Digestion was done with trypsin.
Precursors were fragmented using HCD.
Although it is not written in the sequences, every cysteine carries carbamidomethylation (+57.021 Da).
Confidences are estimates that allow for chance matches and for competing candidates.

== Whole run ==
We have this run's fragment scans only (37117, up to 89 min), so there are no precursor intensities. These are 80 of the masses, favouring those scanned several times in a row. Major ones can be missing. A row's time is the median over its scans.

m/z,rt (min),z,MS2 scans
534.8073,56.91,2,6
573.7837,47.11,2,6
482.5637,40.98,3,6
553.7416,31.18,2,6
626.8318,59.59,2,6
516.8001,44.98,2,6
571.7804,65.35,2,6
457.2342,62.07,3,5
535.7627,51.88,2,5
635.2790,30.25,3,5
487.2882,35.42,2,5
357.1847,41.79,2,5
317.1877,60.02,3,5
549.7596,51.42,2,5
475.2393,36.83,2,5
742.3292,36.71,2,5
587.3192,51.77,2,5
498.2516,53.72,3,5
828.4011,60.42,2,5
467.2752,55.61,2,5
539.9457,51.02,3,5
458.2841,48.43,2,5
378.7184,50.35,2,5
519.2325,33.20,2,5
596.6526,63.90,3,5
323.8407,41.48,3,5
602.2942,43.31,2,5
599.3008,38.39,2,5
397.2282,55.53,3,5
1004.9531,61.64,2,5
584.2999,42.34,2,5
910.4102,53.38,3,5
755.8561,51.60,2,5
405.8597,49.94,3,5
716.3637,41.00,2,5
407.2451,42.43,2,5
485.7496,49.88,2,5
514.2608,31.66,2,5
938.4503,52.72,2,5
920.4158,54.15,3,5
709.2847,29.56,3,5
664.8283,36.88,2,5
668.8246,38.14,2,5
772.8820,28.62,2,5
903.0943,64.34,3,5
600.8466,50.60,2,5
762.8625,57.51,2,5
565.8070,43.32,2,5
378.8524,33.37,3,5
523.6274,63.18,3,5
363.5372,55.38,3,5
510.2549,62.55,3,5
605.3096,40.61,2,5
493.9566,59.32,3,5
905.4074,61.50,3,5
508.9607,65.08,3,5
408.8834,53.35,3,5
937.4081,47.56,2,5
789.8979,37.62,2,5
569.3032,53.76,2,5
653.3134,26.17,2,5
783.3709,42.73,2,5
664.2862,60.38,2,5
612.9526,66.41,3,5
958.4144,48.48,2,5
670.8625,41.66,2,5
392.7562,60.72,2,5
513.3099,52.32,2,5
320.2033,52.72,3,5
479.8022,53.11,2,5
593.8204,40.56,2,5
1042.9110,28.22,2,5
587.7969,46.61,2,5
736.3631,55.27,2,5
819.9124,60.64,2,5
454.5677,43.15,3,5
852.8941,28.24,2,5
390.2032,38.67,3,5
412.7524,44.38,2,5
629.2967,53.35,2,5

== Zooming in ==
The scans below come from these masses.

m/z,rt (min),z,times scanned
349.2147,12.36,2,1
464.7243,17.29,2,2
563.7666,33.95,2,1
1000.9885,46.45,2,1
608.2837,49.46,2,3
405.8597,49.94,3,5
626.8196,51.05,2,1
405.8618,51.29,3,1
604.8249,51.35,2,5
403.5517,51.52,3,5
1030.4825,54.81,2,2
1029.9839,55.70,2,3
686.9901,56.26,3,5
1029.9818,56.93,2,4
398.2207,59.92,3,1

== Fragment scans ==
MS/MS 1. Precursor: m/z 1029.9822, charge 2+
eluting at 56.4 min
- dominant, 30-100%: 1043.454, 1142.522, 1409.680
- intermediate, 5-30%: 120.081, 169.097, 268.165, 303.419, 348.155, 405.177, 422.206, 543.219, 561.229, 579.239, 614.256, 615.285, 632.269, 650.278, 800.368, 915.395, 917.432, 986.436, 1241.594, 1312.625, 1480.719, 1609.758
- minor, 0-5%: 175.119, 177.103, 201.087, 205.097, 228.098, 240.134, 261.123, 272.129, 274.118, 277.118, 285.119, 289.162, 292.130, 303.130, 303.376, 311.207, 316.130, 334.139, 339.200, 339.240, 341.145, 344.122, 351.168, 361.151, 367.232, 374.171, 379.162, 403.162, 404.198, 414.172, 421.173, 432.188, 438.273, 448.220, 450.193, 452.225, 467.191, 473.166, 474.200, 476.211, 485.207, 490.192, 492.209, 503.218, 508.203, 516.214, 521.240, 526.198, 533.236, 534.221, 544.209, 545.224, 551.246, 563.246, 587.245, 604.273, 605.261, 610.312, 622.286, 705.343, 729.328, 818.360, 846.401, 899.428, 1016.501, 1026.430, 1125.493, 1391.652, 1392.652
Peak identities: 120.081 is imm. F, 169.097 is internal AP, 175.119 is y1+, 177.103 is internal GF-CO, 201.087 is internal EA, 205.097 is internal GF, 228.098 is b3-H2O+, 240.134 is internal APA, 268.165 is internal PAV, 274.118 is internal SGF-H2O, 277.118 is internal FE, 285.119 is b4-H2O+, 289.162 is y2+, 292.130 is internal SGF, 303.130 is b4+, 316.130 is internal GFE-H2O, 334.139 is internal GFE, 339.200 is internal APAV, 348.155 is internal FEA, 367.232 is internal PAVV, 379.162 is internal SSGF, 405.177 is internal GFEA, 421.173 is internal SGFE, 422.206 is a5+, 432.188 is b5-H2O+, 450.193 is b5+, 452.225 is y3+, 551.246 is a6+, 561.229 is b6-H2O+, 563.246 is y10-NH3++, 579.239 is b6+, 615.285 is y4+, 622.286 is a7+, 632.269 is b7-H2O+, 650.278 is b7+, 705.343 is y13++, 729.328 is y5+, 800.368 is y6+, 818.360 is b9+, 899.428 is b10-H2O+, 915.395 is y7+, 917.432 is b10+, 986.436 is y8+, 1016.501 is b11+, 1026.430 is y9-NH3+, 1043.454 is y9+, 1125.493 is y10-NH3+, 1142.522 is y10+, 1241.594 is y11+, 1312.625 is y12+, 1392.652 is y13-NH3+, 1409.680 is y13+, 1480.719 is y14+, 1609.758 is y15+
Rank 1: ASSGFEAPAVVGADANYYNR
Assignment confidence: 99%

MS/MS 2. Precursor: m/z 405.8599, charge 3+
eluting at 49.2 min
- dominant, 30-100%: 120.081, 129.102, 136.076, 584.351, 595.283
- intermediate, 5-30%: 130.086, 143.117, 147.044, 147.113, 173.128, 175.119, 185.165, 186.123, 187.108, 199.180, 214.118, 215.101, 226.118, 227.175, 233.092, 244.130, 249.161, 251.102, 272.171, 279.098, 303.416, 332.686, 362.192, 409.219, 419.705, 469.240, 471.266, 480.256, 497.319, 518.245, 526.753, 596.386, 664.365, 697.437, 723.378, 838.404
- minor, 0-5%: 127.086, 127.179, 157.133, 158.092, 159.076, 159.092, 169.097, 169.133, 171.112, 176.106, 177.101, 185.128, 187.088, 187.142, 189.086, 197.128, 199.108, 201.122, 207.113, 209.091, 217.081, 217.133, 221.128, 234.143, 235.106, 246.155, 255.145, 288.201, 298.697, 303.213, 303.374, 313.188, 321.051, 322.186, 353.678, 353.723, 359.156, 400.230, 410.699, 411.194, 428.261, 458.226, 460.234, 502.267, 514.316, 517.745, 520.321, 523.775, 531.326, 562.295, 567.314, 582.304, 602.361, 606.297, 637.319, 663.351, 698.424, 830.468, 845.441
Peak identities: 120.081 is imm. F, 136.076 is imm. Y, 158.092 is y1-NH3+, 159.076 is internal AS, 175.119 is y1+, 187.108 is internal DV-CO, 207.113 is internal SF-CO, 215.101 is internal DV, 235.106 is internal SF, 244.130 is internal DK, 251.102 is a2+, 279.098 is b2+, 322.186 is y2+, 353.678 is y6-NH3++, 359.156 is internal DKD, 362.192 is y6++, 409.219 is y3+, 410.699 is y7-H2O++, 411.194 is y7-NH3++, 419.705 is y7++, 458.226 is internal DVDK, 460.234 is y8-H2O++, 469.240 is y8++, 480.256 is y4+, 517.745 is y9-H2O++, 518.245 is y9-NH3++, 526.753 is y9++, 595.283 is y5+, 723.378 is y6+, 838.404 is y7+
Rank 1: YDVDKDASFR
Assignment confidence: 99%

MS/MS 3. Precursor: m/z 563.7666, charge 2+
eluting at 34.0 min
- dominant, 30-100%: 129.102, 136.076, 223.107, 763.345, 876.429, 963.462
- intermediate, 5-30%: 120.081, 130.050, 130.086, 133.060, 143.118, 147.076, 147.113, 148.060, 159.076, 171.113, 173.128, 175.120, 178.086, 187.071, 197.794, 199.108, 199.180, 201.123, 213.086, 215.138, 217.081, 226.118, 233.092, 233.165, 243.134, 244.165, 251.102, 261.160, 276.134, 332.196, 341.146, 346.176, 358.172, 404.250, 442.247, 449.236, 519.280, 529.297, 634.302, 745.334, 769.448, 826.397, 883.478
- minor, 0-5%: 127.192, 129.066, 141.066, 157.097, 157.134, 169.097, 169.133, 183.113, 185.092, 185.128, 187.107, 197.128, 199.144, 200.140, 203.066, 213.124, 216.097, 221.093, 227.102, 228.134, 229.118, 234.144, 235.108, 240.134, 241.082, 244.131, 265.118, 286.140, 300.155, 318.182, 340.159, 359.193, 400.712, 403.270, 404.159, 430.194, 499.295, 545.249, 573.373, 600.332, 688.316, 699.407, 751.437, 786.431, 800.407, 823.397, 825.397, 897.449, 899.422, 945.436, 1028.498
Peak identities: 129.102 is y1-H2O+, 130.086 is y1-NH3+, 136.076 is imm. Y, 147.113 is y1+, 173.128 is internal SI-CO, 183.113 is internal SI-H2O, 201.123 is internal SI, 215.138 is internal IE-CO, 223.107 is a2+, 233.092 is b2-H2O+, 243.134 is internal IE, 251.102 is b2+, 346.176 is b3-H2O+, 404.250 is y4+, 519.280 is y5+, 634.302 is y6+, 745.334 is y7-H2O+, 763.345 is y7+, 876.429 is y8+, 963.462 is y9+
Rank 1: YSIEDDGSLK
Assignment confidence: 99%

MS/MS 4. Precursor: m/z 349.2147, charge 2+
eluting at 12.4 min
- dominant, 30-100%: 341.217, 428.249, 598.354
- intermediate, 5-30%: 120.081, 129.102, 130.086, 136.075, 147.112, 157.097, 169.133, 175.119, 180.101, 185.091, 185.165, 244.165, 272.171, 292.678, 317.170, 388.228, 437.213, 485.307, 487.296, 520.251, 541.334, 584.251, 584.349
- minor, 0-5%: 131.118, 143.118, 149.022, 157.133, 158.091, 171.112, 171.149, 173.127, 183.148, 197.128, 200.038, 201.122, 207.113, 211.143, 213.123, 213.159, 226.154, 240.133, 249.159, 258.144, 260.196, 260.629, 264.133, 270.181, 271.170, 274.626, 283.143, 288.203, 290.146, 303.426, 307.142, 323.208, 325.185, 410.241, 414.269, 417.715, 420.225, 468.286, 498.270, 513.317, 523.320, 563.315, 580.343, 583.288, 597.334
Peak identities: 129.102 is a2+, 130.086 is y1-NH3+, 143.118 is internal GI-CO, 147.112 is y1+, 157.097 is b2+, 171.112 is internal GI, 173.127 is internal IS-CO, 185.091 is internal SP, 201.122 is internal IS, 226.154 is y2-H2O+, 240.133 is internal GIS-H2O, 244.165 is y2+, 258.144 is internal GIS, 270.181 is b3+, 271.170 is y5++, 323.208 is y3-H2O+, 341.217 is y3+, 410.241 is y4-H2O+, 428.249 is y4+, 523.320 is y5-H2O+, 541.334 is y5+, 580.343 is y6-H2O+, 598.354 is y6+
Rank 1: VGISPPK
Assignment confidence: 98%

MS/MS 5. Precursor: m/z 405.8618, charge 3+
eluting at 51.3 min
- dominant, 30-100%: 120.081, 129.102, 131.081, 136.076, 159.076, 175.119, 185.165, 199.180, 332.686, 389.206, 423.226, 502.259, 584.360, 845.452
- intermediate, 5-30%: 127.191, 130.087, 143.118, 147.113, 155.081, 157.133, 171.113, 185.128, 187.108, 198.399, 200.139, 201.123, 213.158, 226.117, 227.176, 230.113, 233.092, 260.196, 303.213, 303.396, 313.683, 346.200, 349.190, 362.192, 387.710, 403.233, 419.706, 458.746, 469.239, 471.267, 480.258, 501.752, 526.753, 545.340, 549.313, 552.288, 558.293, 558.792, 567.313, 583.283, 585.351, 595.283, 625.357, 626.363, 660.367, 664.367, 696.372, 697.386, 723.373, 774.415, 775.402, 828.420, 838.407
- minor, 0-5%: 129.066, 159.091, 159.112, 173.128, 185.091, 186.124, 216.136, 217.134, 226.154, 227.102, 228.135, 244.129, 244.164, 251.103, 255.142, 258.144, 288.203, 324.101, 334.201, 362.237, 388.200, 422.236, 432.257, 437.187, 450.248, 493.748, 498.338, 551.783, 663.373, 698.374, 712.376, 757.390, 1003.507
Same precursor as scan 2, but 2 min later. Recurring here: that scan's y4+, y5+, y6+, y6++, y7+, y7++, y8++ and y9++.
Peak identities: 120.081 is imm. F, 136.076 is imm. Y, 175.119 is y1+, 251.103 is a2+, 362.192 is y6++, 419.706 is y7++, 469.239 is y8++, 480.258 is y4+, 526.753 is y9++, 595.283 is y5+, 723.373 is y6+, 838.407 is y7+
Rank 1: YDVDKDASFR
Assignment confidence: 99%

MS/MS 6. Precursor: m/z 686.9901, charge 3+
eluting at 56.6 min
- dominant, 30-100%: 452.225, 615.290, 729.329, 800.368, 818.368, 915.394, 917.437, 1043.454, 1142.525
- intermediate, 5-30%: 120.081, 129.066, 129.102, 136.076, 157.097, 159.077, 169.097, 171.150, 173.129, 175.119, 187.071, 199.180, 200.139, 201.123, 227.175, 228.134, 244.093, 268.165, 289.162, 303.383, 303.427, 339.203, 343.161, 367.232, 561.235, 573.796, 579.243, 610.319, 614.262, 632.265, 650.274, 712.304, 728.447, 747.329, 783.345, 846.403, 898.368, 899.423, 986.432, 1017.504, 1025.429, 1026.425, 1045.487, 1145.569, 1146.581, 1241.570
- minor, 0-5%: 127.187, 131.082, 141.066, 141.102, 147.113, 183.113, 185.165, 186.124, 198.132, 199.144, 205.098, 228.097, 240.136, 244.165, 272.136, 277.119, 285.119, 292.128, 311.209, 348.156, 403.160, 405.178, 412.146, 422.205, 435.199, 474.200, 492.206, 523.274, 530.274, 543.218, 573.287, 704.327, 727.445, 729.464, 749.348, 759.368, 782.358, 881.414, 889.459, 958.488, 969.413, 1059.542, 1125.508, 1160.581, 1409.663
The same neutral mass as scan 1, in a different charge state and at about the same time. Shared peaks include that scan's y3+, y4+, y5+, y6+, y7+, y8+, y9+ and y10+.
Peak identities: 120.081 is imm. F, 129.066 is internal GA, 129.102 is internal VG-CO, 131.082 is a2+, 136.076 is imm. Y, 141.066 is b2-H2O+, 141.102 is internal AP-CO, 157.097 is internal VG, 159.077 is b2+, 169.097 is internal AP, 171.150 is internal VV-CO, 175.119 is y1+, 187.071 is internal AD, 199.144 is internal VV, 205.098 is internal GF, 228.097 is b3-H2O+, 228.134 is internal VGA, 240.136 is internal APA, 244.093 is internal GAD, 268.165 is internal PAV, 272.136 is y2-NH3+, 277.119 is internal FE, 285.119 is b4-H2O+, 289.162 is y2+, 292.128 is internal SGF, 339.203 is internal APAV, 343.161 is internal VGAD, 348.156 is internal FEA, 367.232 is internal PAVV, 405.178 is internal GFEA, 435.199 is y3-NH3+, 452.225 is y3+, 561.235 is b6-H2O+, 579.243 is b6+, 615.290 is y4+, 632.265 is b7-H2O+, 650.274 is b7+, 712.304 is y5-NH3+, 729.329 is y5+, 747.329 is b8+, 783.345 is y6-NH3+, 800.368 is y6+, 818.368 is b9+, 898.368 is y7-NH3+, 899.423 is b10-H2O+, 915.394 is y7+, 917.437 is b10+, 969.413 is y8-NH3+, 986.432 is y8+, 1026.425 is y9-NH3+, 1043.454 is y9+, 1142.525 is y10+
Rank 1: ASSGFEAPAVVGADANYYNR
Assignment confidence: 99%

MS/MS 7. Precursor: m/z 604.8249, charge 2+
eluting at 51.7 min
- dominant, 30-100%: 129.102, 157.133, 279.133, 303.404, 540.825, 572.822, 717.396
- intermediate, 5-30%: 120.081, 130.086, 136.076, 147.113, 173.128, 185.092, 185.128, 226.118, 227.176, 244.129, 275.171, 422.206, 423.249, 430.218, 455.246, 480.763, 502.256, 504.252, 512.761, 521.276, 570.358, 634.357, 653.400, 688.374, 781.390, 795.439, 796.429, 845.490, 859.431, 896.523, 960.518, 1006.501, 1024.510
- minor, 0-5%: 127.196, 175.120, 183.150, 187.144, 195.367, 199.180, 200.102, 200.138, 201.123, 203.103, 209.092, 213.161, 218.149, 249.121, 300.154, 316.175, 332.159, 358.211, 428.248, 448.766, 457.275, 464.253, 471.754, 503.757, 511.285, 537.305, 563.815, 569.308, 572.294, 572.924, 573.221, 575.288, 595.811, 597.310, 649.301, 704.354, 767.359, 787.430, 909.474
Peak identities: 129.102 is y1-H2O+, 130.086 is y1-NH3+, 147.113 is y1+, 157.133 is a2+, 185.128 is b2+, 200.138 is y2-H2O+, 201.123 is y2-NH3+, 218.149 is y2+, 275.171 is y3+, 300.154 is b3+, 422.206 is y4+, 423.249 is y8-CH4SO++, 428.248 is b4+, 455.246 is y8++, 457.275 is y5-CH4SO+, 480.763 is y9-CH4SO++, 503.757 is y9-H2O++, 504.252 is y5-NH3+, 511.285 is b5-CH4SO+, 512.761 is y9++, 521.276 is y5+, 537.305 is y10-CH4SO++, 569.308 is y10++, 570.358 is y6-CH4SO+, 572.822 is p-CH4SO++, 575.288 is b5+, 595.811 is p-H2O++, 634.357 is y6+, 688.374 is b6+, 717.396 is y7-CH4SO+, 781.390 is y7+, 787.430 is b7+, 845.490 is y8-CH4SO+, 909.474 is y8+, 960.518 is y9-CH4SO+, 1006.501 is y9-H2O+, 1024.510 is y9+
Rank 1: AIDKM[Oxidation]IVM[Oxidation]GAK
Assignment confidence: 99%

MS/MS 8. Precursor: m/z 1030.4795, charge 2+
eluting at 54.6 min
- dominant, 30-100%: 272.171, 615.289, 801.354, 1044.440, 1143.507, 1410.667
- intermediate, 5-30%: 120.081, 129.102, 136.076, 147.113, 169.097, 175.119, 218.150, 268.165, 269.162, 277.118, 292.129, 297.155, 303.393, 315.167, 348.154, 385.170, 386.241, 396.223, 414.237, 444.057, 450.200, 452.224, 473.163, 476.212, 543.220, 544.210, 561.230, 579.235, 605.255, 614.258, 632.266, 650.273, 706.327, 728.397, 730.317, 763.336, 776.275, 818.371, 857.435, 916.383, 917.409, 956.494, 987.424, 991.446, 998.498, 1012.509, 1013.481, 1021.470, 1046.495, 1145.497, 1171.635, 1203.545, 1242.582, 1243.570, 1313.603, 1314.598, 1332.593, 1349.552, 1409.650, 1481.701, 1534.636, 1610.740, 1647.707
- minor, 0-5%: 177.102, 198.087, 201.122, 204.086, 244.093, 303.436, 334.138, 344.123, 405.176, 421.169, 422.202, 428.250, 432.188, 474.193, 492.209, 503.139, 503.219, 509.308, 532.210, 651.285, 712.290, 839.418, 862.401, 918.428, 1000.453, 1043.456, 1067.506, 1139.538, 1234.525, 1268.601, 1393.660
Compared with scan 1, this peptide measures about 0.99 Da heavier. The peaks in common include scan 1's b5+, b6+, b7+, b9+, y1+, y3+ and y4+. Shifted by that mass: that scan's y5+ to 730.317, y6+ to 801.354, y7+ to 916.383, y8+ to 987.424, y9+ to 1044.440.
Peak identities: 120.081 is imm. F, 136.076 is imm. Y, 169.097 is internal AP, 175.119 is y1+, 244.093 is internal GAD, 268.165 is internal PAV, 277.118 is internal FE, 292.129 is internal SGF, 334.138 is internal GFE, 348.154 is internal FEA, 405.176 is internal GFEA, 422.202 is a5+, 432.188 is b5-H2O+, 450.200 is b5+, 452.224 is y3+, 561.230 is b6-H2O+, 579.235 is b6+, 615.289 is y4+, 632.266 is b7-H2O+, 650.273 is b7+, 730.317 is y5+, 801.354 is y6+, 818.371 is b9+, 916.383 is y7+, 987.424 is y8+, 998.498 is b11-H2O+, 1021.470 is p-H2O++, 1044.440 is y9+, 1143.507 is y10+, 1242.582 is y11+, 1313.603 is y12+, 1314.598 is y12+ 13C, 1393.660 is y13-NH3+, 1410.667 is y13+, 1481.701 is y14+, 1610.740 is y15+
Rank 1: ASSGFEAPAVVGADAN[Deamidated]YYNR
Assignment confidence: 99%

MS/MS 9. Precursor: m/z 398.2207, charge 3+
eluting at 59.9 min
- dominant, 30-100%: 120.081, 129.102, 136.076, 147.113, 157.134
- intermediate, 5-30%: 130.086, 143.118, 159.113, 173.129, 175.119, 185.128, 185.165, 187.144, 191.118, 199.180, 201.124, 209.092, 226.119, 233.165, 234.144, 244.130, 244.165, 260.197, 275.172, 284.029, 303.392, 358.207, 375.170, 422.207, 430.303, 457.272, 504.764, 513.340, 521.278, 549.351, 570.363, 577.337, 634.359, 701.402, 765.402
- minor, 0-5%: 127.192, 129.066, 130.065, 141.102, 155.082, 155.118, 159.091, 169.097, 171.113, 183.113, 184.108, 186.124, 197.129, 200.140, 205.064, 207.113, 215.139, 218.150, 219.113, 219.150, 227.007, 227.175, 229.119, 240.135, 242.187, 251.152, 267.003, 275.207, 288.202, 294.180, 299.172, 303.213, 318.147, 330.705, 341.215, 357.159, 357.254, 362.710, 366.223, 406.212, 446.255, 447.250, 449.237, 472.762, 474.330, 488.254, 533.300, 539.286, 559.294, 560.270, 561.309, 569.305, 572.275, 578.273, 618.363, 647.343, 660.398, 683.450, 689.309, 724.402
Relative to scan 7, this peptide measures about 15.99 Da lighter. The peaks in common include that scan's b2+, y1+, y2+, y3+, y4+, y5+ and y6+. Shifted by that mass, divided by the ion's charge: that scan's b5+ to 559.294, y7+ to 765.402, y8++ to 447.250, y9++ to 504.764, y10++ to 561.309.
Peak identities: 129.102 is y1-H2O+, 130.086 is y1-NH3+, 147.113 is y1+, 157.134 is a2+, 185.128 is b2+, 200.140 is y2-H2O+, 201.124 is y2-NH3+, 218.150 is y2+, 275.172 is y3+, 358.207 is y4-CH4SO+, 375.170 is internal DKM, 422.207 is y4+, 447.250 is y8++, 472.762 is y9-CH4SO++, 488.254 is b9++, 504.764 is y9++, 521.278 is y5+, 559.294 is b5+, 561.309 is y10++, 570.363 is y6-CH4SO+, 634.359 is y6+, 701.402 is y7-CH4SO+, 765.402 is y7+
Rank 1: AIDKMIVM[Oxidation]GAK
Assignment confidence: 98%

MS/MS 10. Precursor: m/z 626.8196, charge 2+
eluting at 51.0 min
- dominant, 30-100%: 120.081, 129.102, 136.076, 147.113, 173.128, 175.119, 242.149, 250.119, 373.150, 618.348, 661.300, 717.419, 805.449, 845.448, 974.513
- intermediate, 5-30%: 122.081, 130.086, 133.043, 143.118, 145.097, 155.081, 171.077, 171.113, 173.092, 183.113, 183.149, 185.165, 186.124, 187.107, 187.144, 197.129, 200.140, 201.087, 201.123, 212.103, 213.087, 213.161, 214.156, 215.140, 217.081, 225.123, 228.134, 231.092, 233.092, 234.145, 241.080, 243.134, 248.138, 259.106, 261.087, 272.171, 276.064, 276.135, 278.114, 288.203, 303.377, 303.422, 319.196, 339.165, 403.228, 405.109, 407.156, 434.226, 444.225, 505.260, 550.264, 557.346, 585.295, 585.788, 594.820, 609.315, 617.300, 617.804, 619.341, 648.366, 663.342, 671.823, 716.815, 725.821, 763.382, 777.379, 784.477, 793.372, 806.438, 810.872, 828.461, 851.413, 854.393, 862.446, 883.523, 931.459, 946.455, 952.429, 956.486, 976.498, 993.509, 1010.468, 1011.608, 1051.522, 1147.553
Peak identities: 129.102 is y1-H2O+, 130.086 is y1-NH3+, 136.076 is imm. Y, 147.113 is y1+, 250.119 is a2+, 261.087 is b2-NH3+, 278.114 is b2+, 319.196 is y3+, 407.156 is b3+, 434.226 is y4+, 505.260 is y5+, 617.300 is p-H2O++, 617.804 is p-NH3++, 618.348 is y6+, 717.419 is y7+, 828.461 is y8-NH3+, 956.486 is y9-H2O+, 974.513 is y9+
Rank 1: NYEQVLADATK isolated at M+1
Assignment confidence: 99%

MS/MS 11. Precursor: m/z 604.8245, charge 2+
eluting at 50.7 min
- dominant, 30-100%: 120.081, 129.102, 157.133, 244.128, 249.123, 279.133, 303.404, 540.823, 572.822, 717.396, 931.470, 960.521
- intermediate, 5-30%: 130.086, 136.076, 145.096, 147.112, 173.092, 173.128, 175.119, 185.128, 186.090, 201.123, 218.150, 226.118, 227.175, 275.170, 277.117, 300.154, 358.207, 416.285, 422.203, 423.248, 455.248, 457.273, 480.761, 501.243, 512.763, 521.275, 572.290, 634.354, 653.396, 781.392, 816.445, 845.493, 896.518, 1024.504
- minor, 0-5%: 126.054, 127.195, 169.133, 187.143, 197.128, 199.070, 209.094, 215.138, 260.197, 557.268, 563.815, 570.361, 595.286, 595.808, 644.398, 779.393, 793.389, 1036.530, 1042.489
Same precursor as scan 7. Shared peaks include that scan's y3+, y4+, y5+, y6+, y7+, y8++, y9+ and y9++.
Peak identities: 129.102 is y1-H2O+, 130.086 is y1-NH3+, 147.112 is y1+, 157.133 is a2+, 185.128 is b2+, 201.123 is y2-NH3+, 218.150 is y2+, 275.170 is y3+, 300.154 is b3+, 358.207 is y4-CH4SO+, 422.203 is y4+, 423.248 is y8-CH4SO++, 455.248 is y8++, 457.273 is y5-CH4SO+, 480.761 is y9-CH4SO++, 512.763 is y9++, 521.275 is y5+, 557.268 is b5-H2O+, 570.361 is y6-CH4SO+, 572.822 is p-CH4SO++, 595.808 is p-H2O++, 634.354 is y6+, 717.396 is y7-CH4SO+, 781.392 is y7+, 845.493 is y8-CH4SO+, 960.521 is y9-CH4SO+, 1024.504 is y9+
Rank 1: AIDKM[Oxidation]IVM[Oxidation]GAK
Assignment confidence: 99%

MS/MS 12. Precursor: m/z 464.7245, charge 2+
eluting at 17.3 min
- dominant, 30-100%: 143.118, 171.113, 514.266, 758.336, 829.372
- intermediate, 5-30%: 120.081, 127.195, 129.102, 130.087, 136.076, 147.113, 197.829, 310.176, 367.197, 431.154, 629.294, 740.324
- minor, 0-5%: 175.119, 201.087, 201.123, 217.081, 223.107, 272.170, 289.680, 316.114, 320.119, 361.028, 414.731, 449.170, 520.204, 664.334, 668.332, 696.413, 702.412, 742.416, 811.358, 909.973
Peak identities: 120.081 is imm. F, 129.102 is y1-H2O+, 130.087 is y1-NH3+, 136.076 is imm. Y, 143.118 is a2+, 147.113 is y1+, 171.113 is b2+, 201.087 is internal AE, 310.176 is y2+, 316.114 is internal AED, 367.197 is y3+, 449.170 is internal EDFG, 514.266 is y4+, 629.294 is y5+, 740.324 is y6-H2O+, 758.336 is y6+, 811.358 is y7-H2O+, 829.372 is y7+
Rank 1: VAEDFGYK
Assignment confidence: 99%

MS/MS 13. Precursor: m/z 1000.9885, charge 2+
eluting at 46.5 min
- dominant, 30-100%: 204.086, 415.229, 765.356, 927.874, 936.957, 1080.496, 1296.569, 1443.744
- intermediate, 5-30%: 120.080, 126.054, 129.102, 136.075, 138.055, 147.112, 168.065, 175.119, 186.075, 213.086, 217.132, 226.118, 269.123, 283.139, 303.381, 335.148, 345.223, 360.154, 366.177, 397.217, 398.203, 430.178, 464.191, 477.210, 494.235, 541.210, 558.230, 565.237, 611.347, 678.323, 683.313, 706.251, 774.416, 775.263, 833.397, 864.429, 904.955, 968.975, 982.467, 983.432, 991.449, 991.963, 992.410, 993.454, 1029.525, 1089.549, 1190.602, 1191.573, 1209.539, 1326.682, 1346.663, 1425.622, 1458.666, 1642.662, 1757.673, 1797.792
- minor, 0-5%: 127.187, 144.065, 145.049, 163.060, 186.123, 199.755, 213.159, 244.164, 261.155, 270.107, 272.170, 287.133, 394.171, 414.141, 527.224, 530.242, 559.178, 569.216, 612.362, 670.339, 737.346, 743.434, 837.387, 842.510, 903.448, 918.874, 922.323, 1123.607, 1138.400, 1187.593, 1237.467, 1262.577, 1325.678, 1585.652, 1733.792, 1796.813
Peak identities: 129.102 is y1-H2O+, 136.075 is imm. Y, 147.112 is y1+, 226.118 is b3+, 261.155 is y2+, 269.123 is internal PGN, 283.139 is internal PAN, 394.171 is b5-NH3+, 397.217 is y4-H2O+, 398.203 is y4-NH3+, 415.229 is y4+, 494.235 is b6-CH4SO+, 527.224 is internal PANM[Oxidation]P, 541.210 is b6-NH3+, 558.230 is b6+, 611.347 is y6+, 774.416 is y7+, 903.448 is y8+, 904.955 is y18-CH4SO++, 936.957 is y18++, 1080.496 is b12-H2O+, 1089.549 is y10+, 1190.602 is y11+, 1209.539 is b13-H2O+, 1443.744 is y14+
Rank 1: GAPANM[Oxidation]PGVTSVEYPVPGNK
Assignment confidence: 99%
Probably co-isolated: FPDGCESESEVSLTECR, 2+, precursor 1001.41. Ions: 175.119 is y1+, 335.148 is y2+, 360.154 is b3+, 464.191 is y3+, 565.237 is y4+, 678.323 is y5+, 706.251 is b6+, 765.356 is y6+, 922.323 is b8+, 1138.400 is b10+, 1237.467 is b11+, 1296.569 is y11+, 1642.662 is y14+

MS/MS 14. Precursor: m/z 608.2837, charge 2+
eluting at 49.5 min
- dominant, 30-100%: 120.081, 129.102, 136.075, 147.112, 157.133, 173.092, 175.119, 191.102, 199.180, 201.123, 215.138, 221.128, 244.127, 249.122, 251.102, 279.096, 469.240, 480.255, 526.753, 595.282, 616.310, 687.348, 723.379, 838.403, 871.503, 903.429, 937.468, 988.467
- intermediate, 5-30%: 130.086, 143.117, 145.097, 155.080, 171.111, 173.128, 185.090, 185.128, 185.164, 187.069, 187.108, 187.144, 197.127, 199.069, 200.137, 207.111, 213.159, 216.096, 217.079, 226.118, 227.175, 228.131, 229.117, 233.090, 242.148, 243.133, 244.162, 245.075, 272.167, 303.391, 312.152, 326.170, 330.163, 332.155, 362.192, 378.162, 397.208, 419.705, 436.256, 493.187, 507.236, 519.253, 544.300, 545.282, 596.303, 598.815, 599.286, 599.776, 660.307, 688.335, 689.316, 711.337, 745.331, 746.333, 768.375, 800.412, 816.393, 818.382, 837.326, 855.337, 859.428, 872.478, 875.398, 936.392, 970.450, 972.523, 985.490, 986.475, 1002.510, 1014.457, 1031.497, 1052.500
Same neutral mass as scan 2, in a different charge state and at about the same time. The peaks in common include scan 2's y4+, y5+, y6+, y6++, y7+, y7++, y8++ and y9++.
Peak identities: 120.081 is imm. F, 136.075 is imm. Y, 175.119 is y1+, 251.102 is a2+, 279.096 is b2+, 362.192 is y6++, 378.162 is b3+, 419.705 is y7++, 469.240 is y8++, 480.255 is y4+, 493.187 is b4+, 526.753 is y9++, 595.282 is y5+, 599.776 is p-NH3++, 723.379 is y6+, 838.403 is y7+, 937.468 is y8+, 1052.500 is y9+
Rank 1: YDVDKDASFR
Assignment confidence: 99%

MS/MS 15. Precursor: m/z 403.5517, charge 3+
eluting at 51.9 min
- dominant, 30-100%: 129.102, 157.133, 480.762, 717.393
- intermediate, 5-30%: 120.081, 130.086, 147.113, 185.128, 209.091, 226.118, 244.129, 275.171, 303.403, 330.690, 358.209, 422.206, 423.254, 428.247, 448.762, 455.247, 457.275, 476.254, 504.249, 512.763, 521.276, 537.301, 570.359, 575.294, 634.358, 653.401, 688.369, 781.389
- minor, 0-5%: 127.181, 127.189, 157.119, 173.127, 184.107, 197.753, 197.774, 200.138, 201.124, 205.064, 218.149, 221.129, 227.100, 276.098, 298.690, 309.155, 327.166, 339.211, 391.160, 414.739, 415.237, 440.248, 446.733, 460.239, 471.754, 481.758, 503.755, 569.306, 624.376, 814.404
The same neutral mass as scan 11, in a different charge state. The peaks in common include that scan's y2+, y3+, y4+, y5+, y6+, y7+, y8++ and y9++.
Peak identities: 129.102 is y1-H2O+, 130.086 is y1-NH3+, 147.113 is y1+, 157.133 is a2+, 185.128 is b2+, 200.138 is y2-H2O+, 201.124 is y2-NH3+, 205.064 is internal M[Oxidation]G, 218.149 is y2+, 244.129 is internal DK, 275.171 is y3+, 276.098 is internal M[Oxidation]GA, 358.209 is y4-CH4SO+, 422.206 is y4+, 428.247 is b4+, 446.733 is y8-NH3++, 455.247 is y8++, 457.275 is y5-CH4SO+, 480.762 is y9-CH4SO++, 503.755 is y9-H2O++, 504.249 is y5-NH3+, 512.763 is y9++, 521.276 is y5+, 537.301 is y10-CH4SO++, 569.306 is y10++, 570.359 is y6-CH4SO+, 575.294 is b5+, 634.358 is y6+, 688.369 is b6+, 717.393 is y7-CH4SO+, 781.389 is y7+
Rank 1: AIDKM[Oxidation]IVM[Oxidation]GAK
Assignment confidence: 99%

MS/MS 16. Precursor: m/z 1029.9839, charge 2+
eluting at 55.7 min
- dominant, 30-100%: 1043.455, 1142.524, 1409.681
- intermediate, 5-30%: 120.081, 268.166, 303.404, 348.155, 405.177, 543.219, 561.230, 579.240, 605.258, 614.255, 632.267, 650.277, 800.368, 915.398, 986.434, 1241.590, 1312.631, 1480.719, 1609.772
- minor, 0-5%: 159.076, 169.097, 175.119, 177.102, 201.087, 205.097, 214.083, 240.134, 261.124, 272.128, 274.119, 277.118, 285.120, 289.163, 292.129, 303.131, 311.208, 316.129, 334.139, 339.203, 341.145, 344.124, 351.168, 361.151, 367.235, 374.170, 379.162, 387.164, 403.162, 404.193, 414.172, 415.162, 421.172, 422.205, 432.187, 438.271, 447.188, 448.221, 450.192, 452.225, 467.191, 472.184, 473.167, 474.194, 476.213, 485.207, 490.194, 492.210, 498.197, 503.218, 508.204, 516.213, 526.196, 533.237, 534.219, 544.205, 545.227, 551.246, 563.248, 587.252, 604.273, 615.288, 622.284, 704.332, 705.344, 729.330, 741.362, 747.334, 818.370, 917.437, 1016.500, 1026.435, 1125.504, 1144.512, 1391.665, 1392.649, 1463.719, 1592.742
Same precursor as scan 1. Shared peaks include that scan's y9+, y10+, y11+, y12+, y13+, y13++, y14+ and y15+.
Peak identities: 120.081 is imm. F, 159.076 is b2+, 169.097 is internal AP, 175.119 is y1+, 177.102 is internal GF-CO, 201.087 is internal EA, 205.097 is internal GF, 240.134 is internal APA, 268.166 is internal PAV, 274.119 is internal SGF-H2O, 277.118 is internal FE, 285.120 is b4-H2O+, 289.163 is y2+, 292.129 is internal SGF, 303.131 is b4+, 316.129 is internal GFE-H2O, 334.139 is internal GFE, 339.203 is internal APAV, 348.155 is internal FEA, 367.235 is internal PAVV, 379.162 is internal SSGF, 405.177 is internal GFEA, 421.172 is internal SGFE, 432.187 is b5-H2O+, 452.225 is y3+, 551.246 is a6+, 561.230 is b6-H2O+, 563.248 is y10-NH3++, 579.240 is b6+, 615.288 is y4+, 622.284 is a7+, 632.267 is b7-H2O+, 650.277 is b7+, 705.344 is y13++, 729.330 is y5+, 747.334 is b8+, 800.368 is y6+, 818.370 is b9+, 915.398 is y7+, 917.437 is b10+, 986.434 is y8+, 1016.500 is b11+, 1026.435 is y9-NH3+, 1043.455 is y9+, 1125.504 is y10-NH3+, 1142.524 is y10+, 1241.590 is y11+, 1312.631 is y12+, 1391.665 is y13-H2O+, 1392.649 is y13-NH3+, 1409.681 is y13+, 1480.719 is y14+, 1592.742 is y15-NH3+, 1609.772 is y15+
Rank 1: ASSGFEAPAVVGADANYYNR
Assignment confidence: 99%

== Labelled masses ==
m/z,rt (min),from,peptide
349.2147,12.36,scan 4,VGISPPK
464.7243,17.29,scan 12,VAEDFGYK
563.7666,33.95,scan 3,YSIEDDGSLK
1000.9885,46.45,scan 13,GAPANM[Oxidation]PGVTSVEYPVPGNK
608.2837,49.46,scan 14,YDVDKDASFR
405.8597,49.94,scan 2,YDVDKDASFR
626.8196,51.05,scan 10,NYEQVLADATK isolated at M+1
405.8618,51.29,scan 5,YDVDKDASFR
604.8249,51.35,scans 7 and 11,AIDKM[Oxidation]IVM[Oxidation]GAK
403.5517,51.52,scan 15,AIDKM[Oxidation]IVM[Oxidation]GAK
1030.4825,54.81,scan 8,ASSGFEAPAVVGADAN[Deamidated]YYNR
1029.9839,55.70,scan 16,ASSGFEAPAVVGADANYYNR
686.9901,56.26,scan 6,ASSGFEAPAVVGADANYYNR
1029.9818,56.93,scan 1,ASSGFEAPAVVGADANYYNR
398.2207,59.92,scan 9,AIDKMIVM[Oxidation]GAK